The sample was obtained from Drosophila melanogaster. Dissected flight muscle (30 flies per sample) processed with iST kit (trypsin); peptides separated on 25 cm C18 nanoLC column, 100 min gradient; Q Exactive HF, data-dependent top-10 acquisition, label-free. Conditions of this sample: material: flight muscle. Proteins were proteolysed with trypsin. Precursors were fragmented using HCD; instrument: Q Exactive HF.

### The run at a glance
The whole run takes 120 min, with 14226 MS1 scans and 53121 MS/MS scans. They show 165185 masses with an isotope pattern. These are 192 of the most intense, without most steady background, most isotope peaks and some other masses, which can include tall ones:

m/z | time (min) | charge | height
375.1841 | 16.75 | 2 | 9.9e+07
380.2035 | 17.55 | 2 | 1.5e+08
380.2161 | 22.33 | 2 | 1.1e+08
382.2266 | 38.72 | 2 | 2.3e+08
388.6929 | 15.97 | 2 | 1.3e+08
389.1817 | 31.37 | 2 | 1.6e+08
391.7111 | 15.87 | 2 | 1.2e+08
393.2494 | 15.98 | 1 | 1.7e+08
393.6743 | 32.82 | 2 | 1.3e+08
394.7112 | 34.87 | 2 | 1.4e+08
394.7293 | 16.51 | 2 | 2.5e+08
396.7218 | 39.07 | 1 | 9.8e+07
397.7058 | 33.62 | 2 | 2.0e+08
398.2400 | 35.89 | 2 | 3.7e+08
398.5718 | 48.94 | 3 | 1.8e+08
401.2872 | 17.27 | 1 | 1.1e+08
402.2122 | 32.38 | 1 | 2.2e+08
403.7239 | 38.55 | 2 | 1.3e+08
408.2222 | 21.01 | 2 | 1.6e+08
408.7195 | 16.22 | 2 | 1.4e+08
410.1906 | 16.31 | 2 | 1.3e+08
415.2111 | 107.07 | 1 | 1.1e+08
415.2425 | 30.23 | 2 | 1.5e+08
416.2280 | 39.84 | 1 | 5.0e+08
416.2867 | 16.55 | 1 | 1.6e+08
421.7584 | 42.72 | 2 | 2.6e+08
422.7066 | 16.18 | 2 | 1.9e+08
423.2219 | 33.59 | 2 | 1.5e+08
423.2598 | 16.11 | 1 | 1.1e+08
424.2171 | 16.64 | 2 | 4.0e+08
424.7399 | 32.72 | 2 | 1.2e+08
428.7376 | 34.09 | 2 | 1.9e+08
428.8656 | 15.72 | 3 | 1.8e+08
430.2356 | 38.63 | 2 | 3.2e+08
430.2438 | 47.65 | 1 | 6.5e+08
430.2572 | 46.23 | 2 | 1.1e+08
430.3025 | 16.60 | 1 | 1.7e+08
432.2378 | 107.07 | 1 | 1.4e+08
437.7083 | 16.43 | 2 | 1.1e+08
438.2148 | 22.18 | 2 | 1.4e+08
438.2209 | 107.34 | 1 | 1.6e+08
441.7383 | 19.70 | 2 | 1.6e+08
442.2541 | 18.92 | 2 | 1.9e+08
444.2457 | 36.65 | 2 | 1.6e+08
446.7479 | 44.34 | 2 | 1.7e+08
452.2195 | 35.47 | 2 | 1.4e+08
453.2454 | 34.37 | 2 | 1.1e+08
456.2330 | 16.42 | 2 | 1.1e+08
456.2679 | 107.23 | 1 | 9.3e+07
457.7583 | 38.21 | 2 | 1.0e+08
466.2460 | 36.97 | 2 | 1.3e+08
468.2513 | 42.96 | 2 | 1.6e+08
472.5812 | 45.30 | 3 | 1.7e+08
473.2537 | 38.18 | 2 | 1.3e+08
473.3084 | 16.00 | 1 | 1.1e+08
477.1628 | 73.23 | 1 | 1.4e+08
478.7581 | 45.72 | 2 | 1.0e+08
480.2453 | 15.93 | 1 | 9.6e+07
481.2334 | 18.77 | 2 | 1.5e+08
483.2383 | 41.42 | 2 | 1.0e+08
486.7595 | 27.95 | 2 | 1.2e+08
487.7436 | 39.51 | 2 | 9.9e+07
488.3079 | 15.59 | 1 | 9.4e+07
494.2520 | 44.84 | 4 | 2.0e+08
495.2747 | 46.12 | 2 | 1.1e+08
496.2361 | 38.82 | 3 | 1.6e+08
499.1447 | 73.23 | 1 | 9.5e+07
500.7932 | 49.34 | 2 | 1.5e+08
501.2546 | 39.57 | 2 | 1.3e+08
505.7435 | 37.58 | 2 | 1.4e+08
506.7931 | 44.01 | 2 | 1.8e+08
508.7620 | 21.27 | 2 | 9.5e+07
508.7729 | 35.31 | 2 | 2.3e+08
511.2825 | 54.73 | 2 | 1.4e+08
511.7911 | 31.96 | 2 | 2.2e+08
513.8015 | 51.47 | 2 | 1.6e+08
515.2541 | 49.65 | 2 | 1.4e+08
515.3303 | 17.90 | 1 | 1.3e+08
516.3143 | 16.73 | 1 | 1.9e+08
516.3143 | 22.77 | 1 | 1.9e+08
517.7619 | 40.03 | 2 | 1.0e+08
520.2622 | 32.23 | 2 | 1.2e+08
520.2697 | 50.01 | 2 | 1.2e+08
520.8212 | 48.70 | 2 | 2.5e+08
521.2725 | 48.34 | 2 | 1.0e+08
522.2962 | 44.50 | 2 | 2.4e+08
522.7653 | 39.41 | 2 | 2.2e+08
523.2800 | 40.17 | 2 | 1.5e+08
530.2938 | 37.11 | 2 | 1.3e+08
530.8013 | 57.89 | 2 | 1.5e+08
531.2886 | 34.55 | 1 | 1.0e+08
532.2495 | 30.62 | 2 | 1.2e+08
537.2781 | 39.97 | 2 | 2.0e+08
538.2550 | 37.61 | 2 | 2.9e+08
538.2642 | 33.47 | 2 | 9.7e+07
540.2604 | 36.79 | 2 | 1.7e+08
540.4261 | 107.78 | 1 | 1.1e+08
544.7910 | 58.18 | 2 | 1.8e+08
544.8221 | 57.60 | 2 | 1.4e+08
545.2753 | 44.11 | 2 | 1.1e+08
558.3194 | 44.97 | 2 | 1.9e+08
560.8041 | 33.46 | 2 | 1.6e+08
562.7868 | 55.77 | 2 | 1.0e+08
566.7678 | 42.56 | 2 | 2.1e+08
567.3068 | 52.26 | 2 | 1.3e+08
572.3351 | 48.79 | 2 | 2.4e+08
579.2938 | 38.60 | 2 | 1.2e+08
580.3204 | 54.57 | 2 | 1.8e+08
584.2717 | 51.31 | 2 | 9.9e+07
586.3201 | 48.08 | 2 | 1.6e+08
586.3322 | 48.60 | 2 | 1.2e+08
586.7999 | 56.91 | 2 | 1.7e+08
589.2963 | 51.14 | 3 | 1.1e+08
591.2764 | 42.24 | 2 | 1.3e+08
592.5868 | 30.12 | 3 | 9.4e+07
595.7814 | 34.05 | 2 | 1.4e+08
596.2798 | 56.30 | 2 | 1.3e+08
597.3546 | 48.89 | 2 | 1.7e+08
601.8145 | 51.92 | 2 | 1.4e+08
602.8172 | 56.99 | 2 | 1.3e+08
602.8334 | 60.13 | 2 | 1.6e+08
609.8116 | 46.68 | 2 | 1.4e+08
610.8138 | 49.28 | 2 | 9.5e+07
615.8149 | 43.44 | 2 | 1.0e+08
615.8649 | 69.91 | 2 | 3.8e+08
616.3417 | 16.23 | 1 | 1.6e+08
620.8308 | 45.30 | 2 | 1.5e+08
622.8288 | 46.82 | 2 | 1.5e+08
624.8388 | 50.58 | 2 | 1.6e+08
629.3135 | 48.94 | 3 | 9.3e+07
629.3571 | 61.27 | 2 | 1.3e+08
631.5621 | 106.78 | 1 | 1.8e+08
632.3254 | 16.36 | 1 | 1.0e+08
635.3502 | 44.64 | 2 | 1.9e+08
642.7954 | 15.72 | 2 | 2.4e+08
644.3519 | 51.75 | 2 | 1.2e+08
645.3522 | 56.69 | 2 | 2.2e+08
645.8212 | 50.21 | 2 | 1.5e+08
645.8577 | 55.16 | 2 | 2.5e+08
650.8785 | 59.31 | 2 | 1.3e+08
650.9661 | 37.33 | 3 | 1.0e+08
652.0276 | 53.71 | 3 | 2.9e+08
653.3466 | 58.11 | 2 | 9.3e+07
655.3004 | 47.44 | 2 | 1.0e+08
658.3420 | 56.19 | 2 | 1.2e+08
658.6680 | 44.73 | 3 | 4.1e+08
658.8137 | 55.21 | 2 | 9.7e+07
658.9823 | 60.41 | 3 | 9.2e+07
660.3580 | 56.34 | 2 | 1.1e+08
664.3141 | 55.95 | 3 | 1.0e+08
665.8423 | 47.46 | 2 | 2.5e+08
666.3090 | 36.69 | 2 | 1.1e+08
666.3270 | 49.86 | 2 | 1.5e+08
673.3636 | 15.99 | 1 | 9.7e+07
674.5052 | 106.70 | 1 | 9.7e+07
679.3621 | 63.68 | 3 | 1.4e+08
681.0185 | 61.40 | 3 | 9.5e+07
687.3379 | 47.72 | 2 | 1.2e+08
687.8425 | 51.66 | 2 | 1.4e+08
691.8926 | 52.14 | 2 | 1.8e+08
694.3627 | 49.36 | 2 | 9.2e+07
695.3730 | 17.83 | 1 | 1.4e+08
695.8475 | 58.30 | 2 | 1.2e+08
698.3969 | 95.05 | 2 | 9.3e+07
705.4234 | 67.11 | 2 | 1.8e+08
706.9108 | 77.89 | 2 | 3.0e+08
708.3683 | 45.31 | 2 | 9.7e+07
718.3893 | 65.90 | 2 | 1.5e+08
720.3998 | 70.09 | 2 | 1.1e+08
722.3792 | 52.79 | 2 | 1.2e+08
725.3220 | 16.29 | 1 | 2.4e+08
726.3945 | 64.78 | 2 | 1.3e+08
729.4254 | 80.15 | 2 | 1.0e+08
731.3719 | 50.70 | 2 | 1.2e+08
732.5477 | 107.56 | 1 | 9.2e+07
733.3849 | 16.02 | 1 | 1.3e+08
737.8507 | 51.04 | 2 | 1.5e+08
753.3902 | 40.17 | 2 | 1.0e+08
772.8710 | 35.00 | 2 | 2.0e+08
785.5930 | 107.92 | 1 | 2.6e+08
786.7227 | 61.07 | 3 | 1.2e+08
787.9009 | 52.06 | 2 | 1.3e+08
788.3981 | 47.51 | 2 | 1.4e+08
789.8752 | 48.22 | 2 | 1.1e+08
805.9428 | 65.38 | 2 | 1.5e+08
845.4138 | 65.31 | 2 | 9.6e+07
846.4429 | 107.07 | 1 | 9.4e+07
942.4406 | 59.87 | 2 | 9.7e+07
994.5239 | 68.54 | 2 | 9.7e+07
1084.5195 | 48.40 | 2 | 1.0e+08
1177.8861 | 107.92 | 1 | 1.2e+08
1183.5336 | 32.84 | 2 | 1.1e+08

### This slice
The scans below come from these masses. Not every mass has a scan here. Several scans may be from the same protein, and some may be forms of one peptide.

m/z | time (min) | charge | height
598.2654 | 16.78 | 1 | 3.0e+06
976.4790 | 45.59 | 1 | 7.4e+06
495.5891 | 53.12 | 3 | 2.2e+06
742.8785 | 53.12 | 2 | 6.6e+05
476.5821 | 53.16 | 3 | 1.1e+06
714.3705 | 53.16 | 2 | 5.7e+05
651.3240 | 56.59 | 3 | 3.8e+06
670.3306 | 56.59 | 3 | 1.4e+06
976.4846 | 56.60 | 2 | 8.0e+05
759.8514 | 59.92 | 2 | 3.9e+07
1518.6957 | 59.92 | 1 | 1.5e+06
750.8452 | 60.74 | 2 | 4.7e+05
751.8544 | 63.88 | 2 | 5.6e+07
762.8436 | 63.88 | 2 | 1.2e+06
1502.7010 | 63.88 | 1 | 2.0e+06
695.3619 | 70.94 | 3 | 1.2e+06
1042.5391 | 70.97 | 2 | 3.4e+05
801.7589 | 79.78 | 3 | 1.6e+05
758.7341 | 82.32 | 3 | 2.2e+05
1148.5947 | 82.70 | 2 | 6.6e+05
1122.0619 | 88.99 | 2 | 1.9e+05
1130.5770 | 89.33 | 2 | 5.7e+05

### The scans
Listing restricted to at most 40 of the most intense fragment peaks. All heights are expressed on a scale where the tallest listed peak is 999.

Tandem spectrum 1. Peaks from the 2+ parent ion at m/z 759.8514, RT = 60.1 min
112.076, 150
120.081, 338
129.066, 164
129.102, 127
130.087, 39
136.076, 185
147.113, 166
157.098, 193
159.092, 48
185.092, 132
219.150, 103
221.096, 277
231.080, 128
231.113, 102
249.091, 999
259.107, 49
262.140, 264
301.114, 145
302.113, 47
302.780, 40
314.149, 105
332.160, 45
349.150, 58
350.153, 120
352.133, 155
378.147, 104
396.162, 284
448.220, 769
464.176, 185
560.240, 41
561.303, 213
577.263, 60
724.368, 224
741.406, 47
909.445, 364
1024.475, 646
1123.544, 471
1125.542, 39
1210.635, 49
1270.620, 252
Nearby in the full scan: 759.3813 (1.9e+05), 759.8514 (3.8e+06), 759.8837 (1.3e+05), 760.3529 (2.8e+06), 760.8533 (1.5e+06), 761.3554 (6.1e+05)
First choice: M[Oxidation]TFVDGQYIWDK, firm
From: Larval serum protein 1 gamma chain (Lsp1gamma, P11997)
Peak assignments: y1 = 147.113, y2 = 262.140, y3 = 448.220, y4 = 561.303, y5 = 724.368, y7 = 909.445, y8 = 1024.475, y9 = 1123.544, y10 = 1270.620, b2 = 249.091, b3 = 396.162, y1-H2O = 129.102, y1-NH3 = 130.087, b2-CH4SO = 185.092, b2-H2O = 231.080, b3-CH4SO = 332.160, b3-H2O = 378.147, a2 = 221.096, int. DGQ = 301.114, int. WD = 302.113, int. GQY = 349.150, int. DGQY = 464.176, imm F = 120.081, imm Y = 136.076, imm W = 159.092

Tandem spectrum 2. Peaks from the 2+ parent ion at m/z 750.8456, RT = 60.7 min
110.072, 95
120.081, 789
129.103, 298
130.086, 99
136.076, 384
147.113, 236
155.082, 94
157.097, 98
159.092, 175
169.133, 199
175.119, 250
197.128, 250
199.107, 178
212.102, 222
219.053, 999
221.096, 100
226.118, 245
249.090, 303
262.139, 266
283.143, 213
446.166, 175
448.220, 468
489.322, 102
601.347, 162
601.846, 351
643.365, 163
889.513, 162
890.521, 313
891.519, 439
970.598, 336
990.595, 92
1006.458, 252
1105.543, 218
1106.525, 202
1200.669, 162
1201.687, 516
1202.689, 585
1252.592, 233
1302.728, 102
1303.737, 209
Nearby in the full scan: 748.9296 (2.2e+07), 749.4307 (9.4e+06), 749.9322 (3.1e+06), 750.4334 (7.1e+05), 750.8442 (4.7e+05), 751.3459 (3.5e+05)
Against scan 1, the neutral mass is about 18.01 Da lighter. Recurring here: that scan's b2, y1, y2 and y3. Shifted by that mass: scan 1's y8 to 1006.458, y9 to 1105.543, y10 to 1252.592.
First choice: M[Oxidation]TFVD[Dehydrated]GQYIWDK, good
From: Larval serum protein 1 gamma chain (Lsp1gamma, P11997)
Peak assignments: y1 = 147.113, y2 = 262.139, y3 = 448.220, y8 = 1006.458, y9 = 1105.543, y10 = 1252.592, b2 = 249.090, y1-H2O = 129.103, y1-NH3 = 130.086, a2 = 221.096, int. D[Dehydrated]GQY = 446.166, imm F = 120.081, imm Y = 136.076, imm W = 159.092

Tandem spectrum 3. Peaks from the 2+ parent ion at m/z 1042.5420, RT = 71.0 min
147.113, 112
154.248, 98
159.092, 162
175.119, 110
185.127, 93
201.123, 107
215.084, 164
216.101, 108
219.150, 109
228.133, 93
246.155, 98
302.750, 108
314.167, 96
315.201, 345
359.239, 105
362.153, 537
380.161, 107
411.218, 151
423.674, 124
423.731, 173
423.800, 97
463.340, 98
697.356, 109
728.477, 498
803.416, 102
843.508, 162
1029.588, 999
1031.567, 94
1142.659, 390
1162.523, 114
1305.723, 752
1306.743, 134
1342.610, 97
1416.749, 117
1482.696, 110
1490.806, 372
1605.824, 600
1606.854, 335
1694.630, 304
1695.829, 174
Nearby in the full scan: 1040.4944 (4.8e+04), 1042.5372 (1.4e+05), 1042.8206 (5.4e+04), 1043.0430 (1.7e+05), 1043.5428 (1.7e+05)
First choice: MTFVDGQYIWDK[Carbamidomethyl]ALLAR, fair
From: Larval serum protein 1 gamma chain (Lsp1gamma, P11997), if the peptide is right
Peak assignments: y1 = 175.119, y2 = 246.155, y3 = 359.239, y6 = 728.477, y7 = 843.508, y8 = 1029.588, y9 = 1142.659, y10 = 1305.723, y12 = 1490.806, y13 = 1605.824, y13^2 = 803.416, b3 = 380.161, y11-NH3 = 1416.749, b2-H2O = 215.084, b3-H2O = 362.153, int. AL = 185.127, imm W = 159.092

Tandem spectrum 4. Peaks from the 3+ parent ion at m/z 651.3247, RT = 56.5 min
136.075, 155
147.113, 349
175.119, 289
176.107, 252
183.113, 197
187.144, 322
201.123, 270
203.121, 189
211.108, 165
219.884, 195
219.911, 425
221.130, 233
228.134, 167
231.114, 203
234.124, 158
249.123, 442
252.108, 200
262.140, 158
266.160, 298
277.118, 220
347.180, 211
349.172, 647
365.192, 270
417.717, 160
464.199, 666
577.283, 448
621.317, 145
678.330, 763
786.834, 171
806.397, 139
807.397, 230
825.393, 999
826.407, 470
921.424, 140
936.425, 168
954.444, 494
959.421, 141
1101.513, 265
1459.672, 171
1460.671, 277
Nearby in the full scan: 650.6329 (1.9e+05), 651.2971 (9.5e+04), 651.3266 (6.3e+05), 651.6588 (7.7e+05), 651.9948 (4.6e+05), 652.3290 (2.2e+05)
First choice: LNHKPFNFEFTIDSDK, firm
From: Larval serum protein 1 gamma chain (Lsp1gamma, P11997)
Peak assignments: y1 = 147.113, y2 = 262.140, y3 = 349.172, y4 = 464.199, y5 = 577.283, y6 = 678.330, y7 = 825.393, y8 = 954.444, y9 = 1101.513, y12 = 1459.672, b2 = 228.134, b3 = 365.192, y8-H2O = 936.425, b2-NH3 = 211.108, b3-H2O = 347.180, b7-NH3^2 = 417.717, int. FT-CO = 221.130, int. FT-H2O = 231.114, int. FT = 249.123, int. NH = 252.108, int. HK = 266.160, int. FE = 277.118, y12 iso1 = 1460.671

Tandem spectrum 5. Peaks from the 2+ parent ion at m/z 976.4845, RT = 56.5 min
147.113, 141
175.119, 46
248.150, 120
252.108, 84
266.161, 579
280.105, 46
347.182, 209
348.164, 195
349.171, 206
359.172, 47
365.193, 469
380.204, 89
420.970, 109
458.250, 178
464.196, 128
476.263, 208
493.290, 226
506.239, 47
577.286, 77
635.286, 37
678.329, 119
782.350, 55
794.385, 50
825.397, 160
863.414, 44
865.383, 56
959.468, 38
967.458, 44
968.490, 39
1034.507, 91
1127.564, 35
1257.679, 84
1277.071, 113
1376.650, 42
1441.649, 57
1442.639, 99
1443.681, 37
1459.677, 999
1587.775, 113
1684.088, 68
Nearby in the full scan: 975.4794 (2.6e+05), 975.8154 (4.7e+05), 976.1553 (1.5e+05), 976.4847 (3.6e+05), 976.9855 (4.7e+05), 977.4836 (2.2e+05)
Same neutral mass as scan 4, in a different charge state and at about the same time. The peaks in common include that scan's b3, y1, y3, y4, y5, y6, y7 and y12.
First choice: LNHKPFNFEFTIDSDK, firm
From: Larval serum protein 1 gamma chain (Lsp1gamma, P11997)
Peak assignments: y1 = 147.113, y3 = 349.171, y4 = 464.196, y5 = 577.286, y6 = 678.329, y7 = 825.397, y12 = 1459.677, y13 = 1587.775, y13^2 = 794.385, b3 = 365.193, b4 = 493.290, b9 = 1127.564, y12-H2O = 1441.649, y12-NH3 = 1442.639, b3-H2O = 347.182, b3-NH3 = 348.164, b4-NH3 = 476.263, int. NH = 252.108, int. HK = 266.161, int. PFN = 359.172, int. NHK = 380.204, int. PFNF = 506.239, int. PFNFE = 635.286, int. PFNFEF = 782.350

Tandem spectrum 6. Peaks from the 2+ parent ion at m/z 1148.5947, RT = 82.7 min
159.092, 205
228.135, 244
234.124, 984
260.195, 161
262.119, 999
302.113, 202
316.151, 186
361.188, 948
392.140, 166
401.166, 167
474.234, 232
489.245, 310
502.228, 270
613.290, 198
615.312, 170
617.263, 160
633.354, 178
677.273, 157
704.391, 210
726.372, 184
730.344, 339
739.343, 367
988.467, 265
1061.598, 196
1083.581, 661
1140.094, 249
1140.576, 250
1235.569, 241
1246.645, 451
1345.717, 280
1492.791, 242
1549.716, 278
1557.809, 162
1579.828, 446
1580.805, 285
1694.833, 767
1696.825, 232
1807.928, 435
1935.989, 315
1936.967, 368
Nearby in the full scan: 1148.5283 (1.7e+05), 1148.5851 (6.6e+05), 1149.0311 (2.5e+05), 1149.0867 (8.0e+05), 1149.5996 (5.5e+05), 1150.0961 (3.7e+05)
First choice: not identified

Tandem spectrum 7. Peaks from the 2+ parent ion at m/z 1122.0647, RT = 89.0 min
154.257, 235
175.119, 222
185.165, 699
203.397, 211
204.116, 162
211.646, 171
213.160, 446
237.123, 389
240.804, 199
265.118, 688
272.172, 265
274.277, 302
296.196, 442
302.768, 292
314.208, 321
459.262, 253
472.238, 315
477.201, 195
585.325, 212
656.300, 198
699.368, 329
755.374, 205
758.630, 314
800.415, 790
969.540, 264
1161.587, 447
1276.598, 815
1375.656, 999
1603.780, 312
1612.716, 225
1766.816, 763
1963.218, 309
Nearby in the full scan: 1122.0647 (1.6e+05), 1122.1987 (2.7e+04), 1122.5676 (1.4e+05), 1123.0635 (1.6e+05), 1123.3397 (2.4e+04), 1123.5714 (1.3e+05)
First choice: LVTYYDIVDFDVTNLLN[Ammonia-loss]DK, fair
From: Larval serum protein 1 gamma chain (Lsp1gamma, P11997), if the peptide is right
Peak assignments: y4 = 472.238, y5 = 585.325, y6 = 699.368, y7 = 800.415, y10 = 1161.587, y11 = 1276.598, y12 = 1375.656, y14 = 1603.780, y15 = 1766.816, b2 = 213.160, b3 = 314.208, b6 = 755.374, b3-H2O = 296.196, b4-H2O = 459.262, a2 = 185.165, int. TY-CO = 237.123, int. TY = 265.118, int. VDFD = 477.201

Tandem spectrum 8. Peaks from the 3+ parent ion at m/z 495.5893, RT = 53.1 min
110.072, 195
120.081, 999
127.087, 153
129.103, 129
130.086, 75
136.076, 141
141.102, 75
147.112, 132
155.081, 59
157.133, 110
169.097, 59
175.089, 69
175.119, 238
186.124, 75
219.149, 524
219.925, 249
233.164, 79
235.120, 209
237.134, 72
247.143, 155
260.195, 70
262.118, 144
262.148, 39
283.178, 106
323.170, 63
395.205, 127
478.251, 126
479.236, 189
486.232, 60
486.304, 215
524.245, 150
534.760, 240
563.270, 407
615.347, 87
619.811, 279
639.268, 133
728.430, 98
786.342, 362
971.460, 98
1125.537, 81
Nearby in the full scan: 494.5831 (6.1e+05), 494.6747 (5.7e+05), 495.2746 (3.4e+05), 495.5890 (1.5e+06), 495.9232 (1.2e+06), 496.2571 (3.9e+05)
First choice: VFLGPK[Carbamidomethyl]FDEYGR, good
From: Larval serum protein 1 gamma chain (Lsp1gamma, P11997)
Peak assignments: y1 = 175.119, y3 = 395.205, y4 = 524.245, y5 = 639.268, y6 = 786.342, y7 = 971.460, y7^2 = 486.232, y8^2 = 534.760, y9 = 1125.537, y9^2 = 563.270, y10^2 = 619.811, b2 = 247.143, a2 = 219.149, int. GP-CO = 127.087, int. GP = 155.081, int. PK[Carbamidomethyl] = 283.178, imm F = 120.081, imm Y = 136.076

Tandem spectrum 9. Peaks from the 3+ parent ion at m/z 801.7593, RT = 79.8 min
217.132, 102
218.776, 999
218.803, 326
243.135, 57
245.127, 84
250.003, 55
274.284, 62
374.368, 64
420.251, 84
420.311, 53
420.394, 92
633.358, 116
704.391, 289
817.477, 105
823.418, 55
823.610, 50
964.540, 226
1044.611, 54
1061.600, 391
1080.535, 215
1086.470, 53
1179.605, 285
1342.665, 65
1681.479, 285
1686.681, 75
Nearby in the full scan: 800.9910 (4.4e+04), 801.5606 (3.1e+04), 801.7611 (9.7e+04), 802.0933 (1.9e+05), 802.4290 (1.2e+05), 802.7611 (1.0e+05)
First choice: KN[Deamidated]FVQIDSFVYPFIAGTNTIK, tentative or KNFVQ[Deamidated]IDSFVYPFIAGTNTIK, speculative
From: Larval serum protein 1 gamma chain (Lsp1gamma, P11997)
Peak assignments (best match): y6 = 633.358, y7 = 704.391, y8 = 817.477, y9 = 964.540, y10 = 1061.600, b9 = 1080.535, b10 = 1179.605, b11 = 1342.665

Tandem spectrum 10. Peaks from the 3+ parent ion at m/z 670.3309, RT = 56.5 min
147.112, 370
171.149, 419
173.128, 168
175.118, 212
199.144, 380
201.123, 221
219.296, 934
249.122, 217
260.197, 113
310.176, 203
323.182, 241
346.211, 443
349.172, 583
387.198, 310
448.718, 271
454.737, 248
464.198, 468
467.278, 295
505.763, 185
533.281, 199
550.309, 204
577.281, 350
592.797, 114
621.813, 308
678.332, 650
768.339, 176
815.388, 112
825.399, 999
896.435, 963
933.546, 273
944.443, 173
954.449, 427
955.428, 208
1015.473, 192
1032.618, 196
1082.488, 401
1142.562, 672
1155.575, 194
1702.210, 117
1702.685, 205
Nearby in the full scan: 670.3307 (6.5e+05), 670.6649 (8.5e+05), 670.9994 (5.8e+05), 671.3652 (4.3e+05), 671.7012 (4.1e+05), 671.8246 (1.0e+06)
First choice: LNHK[Carbamidomethyl]PFNFEFTIDSDK, tentative or LNH[Carbamidomethyl]KPFNFEFTIDSDK, speculative
From: Larval serum protein 1 gamma chain (Lsp1gamma, P11997), if the peptide is right
Peak assignments (best match): y1 = 147.112, y3 = 349.172, y4 = 464.198, y5 = 577.281, y6 = 678.332, y7 = 825.399, y8 = 954.449, b4 = 550.309, b7^2 = 454.737, b9^2 = 592.797, b4-NH3 = 533.281

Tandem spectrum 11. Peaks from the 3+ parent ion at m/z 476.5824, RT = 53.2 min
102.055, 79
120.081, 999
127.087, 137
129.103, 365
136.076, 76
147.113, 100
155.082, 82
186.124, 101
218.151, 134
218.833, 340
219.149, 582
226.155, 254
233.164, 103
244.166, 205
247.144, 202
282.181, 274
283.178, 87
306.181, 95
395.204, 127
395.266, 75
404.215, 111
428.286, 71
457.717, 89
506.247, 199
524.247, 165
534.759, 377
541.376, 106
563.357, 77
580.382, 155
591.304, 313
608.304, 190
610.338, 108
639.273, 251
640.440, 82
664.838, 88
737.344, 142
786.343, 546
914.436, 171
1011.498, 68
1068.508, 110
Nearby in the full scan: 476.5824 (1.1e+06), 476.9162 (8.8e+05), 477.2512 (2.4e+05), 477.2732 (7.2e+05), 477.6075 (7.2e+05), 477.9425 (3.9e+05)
Relative to scan 8, this peptide measures about 57.02 Da lighter. The peaks in common include scan 8's b2, y3, y4, y5 and y6. Moved by the same mass, divided by the ion's charge: that scan's y7 to 914.436, y7^2 to 457.717, y8^2 to 506.247, y9 to 1068.508, y9^2 to 534.759.
First choice: VFLGPKFDEYGR, firm
From: Larval serum protein 1 gamma chain (Lsp1gamma, P11997)
Peak assignments: y3 = 395.204, y4 = 524.247, y5 = 639.273, y6 = 786.343, y7 = 914.436, y7^2 = 457.717, y8 = 1011.498, y8^2 = 506.247, y9 = 1068.508, y9^2 = 534.759, y10^2 = 591.304, y11^2 = 664.838, b2 = 247.144, a2 = 219.149, int. GP-CO = 127.087, int. GP = 155.082, int. PK = 226.155, int. GPK = 283.178, imm E = 102.055, imm F = 120.081, imm Y = 136.076

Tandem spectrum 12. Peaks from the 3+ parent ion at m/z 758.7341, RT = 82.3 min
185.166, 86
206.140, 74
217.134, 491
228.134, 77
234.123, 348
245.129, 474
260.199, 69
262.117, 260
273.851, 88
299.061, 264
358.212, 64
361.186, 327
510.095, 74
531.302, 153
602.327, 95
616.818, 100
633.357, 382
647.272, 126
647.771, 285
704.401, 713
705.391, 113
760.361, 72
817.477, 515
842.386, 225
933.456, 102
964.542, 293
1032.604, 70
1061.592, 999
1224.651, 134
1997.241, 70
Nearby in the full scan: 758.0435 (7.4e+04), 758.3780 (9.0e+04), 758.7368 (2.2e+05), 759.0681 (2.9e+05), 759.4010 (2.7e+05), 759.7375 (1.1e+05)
First choice: NFVQIDSFVYPFIAGTNTIK, firm
From: Larval serum protein 1 gamma chain (Lsp1gamma, P11997)
Peak assignments: y2 = 260.199, y6 = 633.357, y7 = 704.401, y8 = 817.477, y9 = 964.542, y10 = 1061.592, y10^2 = 531.302, y11 = 1224.651, b2 = 262.117, b3 = 361.186, b5 = 602.327, b8-H2O = 933.456, a2 = 234.123, int. PF-CO = 217.134, int. VQ = 228.134, int. PF = 245.129, int. PFI = 358.212

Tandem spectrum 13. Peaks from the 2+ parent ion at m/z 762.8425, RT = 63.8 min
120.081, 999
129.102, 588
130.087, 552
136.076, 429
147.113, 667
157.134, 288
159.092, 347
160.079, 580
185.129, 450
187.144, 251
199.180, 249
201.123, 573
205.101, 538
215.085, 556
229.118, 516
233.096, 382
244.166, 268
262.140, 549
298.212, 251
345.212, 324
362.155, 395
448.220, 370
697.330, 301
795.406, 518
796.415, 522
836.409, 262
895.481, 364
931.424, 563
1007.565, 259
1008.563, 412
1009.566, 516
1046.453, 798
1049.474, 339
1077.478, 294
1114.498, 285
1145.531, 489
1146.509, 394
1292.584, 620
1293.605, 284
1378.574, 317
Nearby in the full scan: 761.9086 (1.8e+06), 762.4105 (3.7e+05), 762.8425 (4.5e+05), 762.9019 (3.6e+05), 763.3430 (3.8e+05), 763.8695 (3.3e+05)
Relative to scan 1, the neutral mass is about 5.98 Da heavier. Shared peaks include scan 1's y1, y2 and y3.
First choice: MTFVDGQYIWDK with a sodium ion in place of a proton (+21.982 Da); the site is not settled, good
From: Larval serum protein 1 gamma chain (Lsp1gamma, P11997)
Peak assignments: y1 = 147.113, y2 = 262.140, y3 = 448.220, y8 = 1046.453, y9 = 1145.531, y10 = 1292.584, y11^2 = 697.330, b2 = 233.096, b9 = 1077.478, b11 = 1378.574, y1-H2O = 129.102, y1-NH3 = 130.087, b2-H2O = 215.085, b3-H2O = 362.155, a2 = 205.101, a9 = 1049.474, imm F = 120.081, imm Y = 136.076, imm W = 159.092

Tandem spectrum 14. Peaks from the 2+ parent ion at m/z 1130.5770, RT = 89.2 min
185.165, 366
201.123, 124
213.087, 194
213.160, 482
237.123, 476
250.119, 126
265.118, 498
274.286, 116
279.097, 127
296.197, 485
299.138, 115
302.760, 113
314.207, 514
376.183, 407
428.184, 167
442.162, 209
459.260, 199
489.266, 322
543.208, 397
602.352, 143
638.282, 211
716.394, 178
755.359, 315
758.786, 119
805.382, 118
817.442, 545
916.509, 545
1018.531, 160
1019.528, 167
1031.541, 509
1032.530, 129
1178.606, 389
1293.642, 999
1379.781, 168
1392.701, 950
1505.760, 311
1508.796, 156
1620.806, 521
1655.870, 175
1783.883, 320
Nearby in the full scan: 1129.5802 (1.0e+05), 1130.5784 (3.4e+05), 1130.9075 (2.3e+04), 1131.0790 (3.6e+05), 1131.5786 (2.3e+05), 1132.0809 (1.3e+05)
First choice: LVTYYDIVDFDVTNLLNDK, firm
From: Larval serum protein 1 gamma chain (Lsp1gamma, P11997)
Peak assignments: y3 = 376.183, y4 = 489.266, y5 = 602.352, y6 = 716.394, y7 = 817.442, y8 = 916.509, y9 = 1031.541, y10 = 1178.606, y11 = 1293.642, y12 = 1392.701, y14 = 1620.806, y15 = 1783.883, b2 = 213.160, b3 = 314.207, b6 = 755.359, b3-H2O = 296.197, b4-H2O = 459.260, a2 = 185.165, int. VT = 201.123, int. TY-CO = 237.123, int. TY = 265.118, int. YD = 279.097, int. TYY = 428.184, int. YYD = 442.162, int. TYYD = 543.208

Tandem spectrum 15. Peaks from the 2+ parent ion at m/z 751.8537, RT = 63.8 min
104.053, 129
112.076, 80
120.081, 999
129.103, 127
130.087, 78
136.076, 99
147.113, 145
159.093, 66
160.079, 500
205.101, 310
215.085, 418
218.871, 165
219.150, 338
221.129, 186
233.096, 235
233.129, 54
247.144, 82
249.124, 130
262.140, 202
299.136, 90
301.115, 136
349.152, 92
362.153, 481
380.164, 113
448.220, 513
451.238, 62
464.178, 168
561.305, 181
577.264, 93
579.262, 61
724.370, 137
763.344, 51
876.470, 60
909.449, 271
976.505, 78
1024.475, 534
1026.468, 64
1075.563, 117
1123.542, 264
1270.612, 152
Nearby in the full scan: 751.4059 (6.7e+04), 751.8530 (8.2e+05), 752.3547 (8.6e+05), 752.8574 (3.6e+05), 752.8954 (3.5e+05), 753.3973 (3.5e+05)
Against scan 1, the neutral mass is about 16.00 Da lighter. Recurring here: scan 1's y2, y3, y4, y5, y7, y8, y9 and y10. Moved by the same mass: that scan's b2 to 233.096, b3 to 380.164.
First choice: MTFVDGQYIWDK, firm
From: Larval serum protein 1 gamma chain (Lsp1gamma, P11997)
Peak assignments: y1 = 147.113, y2 = 262.140, y3 = 448.220, y4 = 561.305, y5 = 724.370, y7 = 909.449, y8 = 1024.475, y9 = 1123.542, y10 = 1270.612, b2 = 233.096, b3 = 380.164, y1-H2O = 129.103, y1-NH3 = 130.087, b2-H2O = 215.085, b3-H2O = 362.153, a2 = 205.101, int. FV-CO = 219.150, int. TF-CO = 221.129, int. FV = 247.144, int. TF = 249.124, int. DGQ = 301.115, int. GQY = 349.152, int. DGQY = 464.178, imm M = 104.053, imm F = 120.081, imm Y = 136.076, imm W = 159.093

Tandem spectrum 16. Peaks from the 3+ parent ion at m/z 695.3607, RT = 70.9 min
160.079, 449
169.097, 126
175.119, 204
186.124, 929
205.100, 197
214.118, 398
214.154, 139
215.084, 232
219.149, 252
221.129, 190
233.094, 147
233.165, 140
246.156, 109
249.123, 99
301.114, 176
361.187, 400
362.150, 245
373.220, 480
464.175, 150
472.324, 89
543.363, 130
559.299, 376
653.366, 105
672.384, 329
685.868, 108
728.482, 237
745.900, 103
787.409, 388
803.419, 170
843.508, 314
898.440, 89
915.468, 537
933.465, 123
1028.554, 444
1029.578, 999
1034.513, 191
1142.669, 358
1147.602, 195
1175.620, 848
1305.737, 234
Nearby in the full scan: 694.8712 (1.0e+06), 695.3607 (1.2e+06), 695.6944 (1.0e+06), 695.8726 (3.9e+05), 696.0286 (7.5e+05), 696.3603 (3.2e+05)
Compared with scan 15, the neutral mass is about 581.37 Da heavier. Shared peaks include that scan's b2. Shifted by that mass: scan 15's y1 to 728.482 (y6 here), y2 to 843.508 (y7 here), y3 to 1029.578 (y8 here), y4 to 1142.669 (y9 here), y5 to 1305.737 (y10 here).
First choice: MTFVDGQYIWDK[Carbamidomethyl]ALLAR, good
From: Larval serum protein 1 gamma chain (Lsp1gamma, P11997)
Peak assignments: y1 = 175.119, y2 = 246.156, y4 = 472.324, y5 = 543.363, y6 = 728.482, y7 = 843.508, y8 = 1029.578, y9 = 1142.669, y10 = 1305.737, y10^2 = 653.366, y12^2 = 745.900, y13^2 = 803.419, b2 = 233.094, b2-H2O = 215.084, b3-H2O = 362.150, a2 = 205.100, int. DGQ = 301.114, int. DGQY = 464.175

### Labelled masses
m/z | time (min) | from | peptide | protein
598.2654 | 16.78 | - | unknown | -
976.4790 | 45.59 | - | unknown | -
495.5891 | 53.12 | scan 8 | VFLGPK[Carbamidomethyl]FDEYGR | Lsp1gamma
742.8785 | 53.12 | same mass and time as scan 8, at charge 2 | VFLGPK[Carbamidomethyl]FDEYGR | Lsp1gamma
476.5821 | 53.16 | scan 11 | VFLGPKFDEYGR | Lsp1gamma
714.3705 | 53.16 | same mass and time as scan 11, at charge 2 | VFLGPKFDEYGR | Lsp1gamma
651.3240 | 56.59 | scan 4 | LNHKPFNFEFTIDSDK | Lsp1gamma
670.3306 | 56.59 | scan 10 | LNHK[Carbamidomethyl]PFNFEFTIDSDK (only a guess) | Lsp1gamma, if the peptide is right
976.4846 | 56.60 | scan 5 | LNHKPFNFEFTIDSDK | Lsp1gamma
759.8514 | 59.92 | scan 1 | M[Oxidation]TFVDGQYIWDK | Lsp1gamma
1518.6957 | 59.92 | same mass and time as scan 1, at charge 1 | M[Oxidation]TFVDGQYIWDK | Lsp1gamma
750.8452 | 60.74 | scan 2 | M[Oxidation]TFVD[Dehydrated]GQYIWDK | Lsp1gamma
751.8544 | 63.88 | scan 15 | MTFVDGQYIWDK | Lsp1gamma
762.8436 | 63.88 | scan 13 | MTFVDGQYIWDK with a sodium ion in place of a proton (+21.982 Da); the site is not settled | Lsp1gamma
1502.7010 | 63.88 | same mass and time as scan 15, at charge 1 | MTFVDGQYIWDK | Lsp1gamma
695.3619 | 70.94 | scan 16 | MTFVDGQYIWDK[Carbamidomethyl]ALLAR | Lsp1gamma
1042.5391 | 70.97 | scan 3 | MTFVDGQYIWDK[Carbamidomethyl]ALLAR (uncertain) | Lsp1gamma, if the peptide is right
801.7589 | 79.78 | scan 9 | KN[Deamidated]FVQIDSFVYPFIAGTNTIK (site uncertain) | Lsp1gamma
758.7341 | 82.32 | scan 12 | NFVQIDSFVYPFIAGTNTIK | Lsp1gamma
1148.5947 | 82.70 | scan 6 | unknown | -
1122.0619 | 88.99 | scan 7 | LVTYYDIVDFDVTNLLN[Ammonia-loss]DK (uncertain) | Lsp1gamma, if the peptide is right
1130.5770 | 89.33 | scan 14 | LVTYYDIVDFDVTNLLNDK | Lsp1gamma

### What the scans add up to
- Scans 1, 2, 4, 5, 8, 9, 11, 12, 13, 14, 15 and 16: 7 peptides of Larval serum protein 1 gamma chain (Lsp1gamma, P11997). These scans cover residues 520-555, 559-574, 582-593 and 602-622 of its 772 residues. Scans 3, 7 and 10 may belong here too.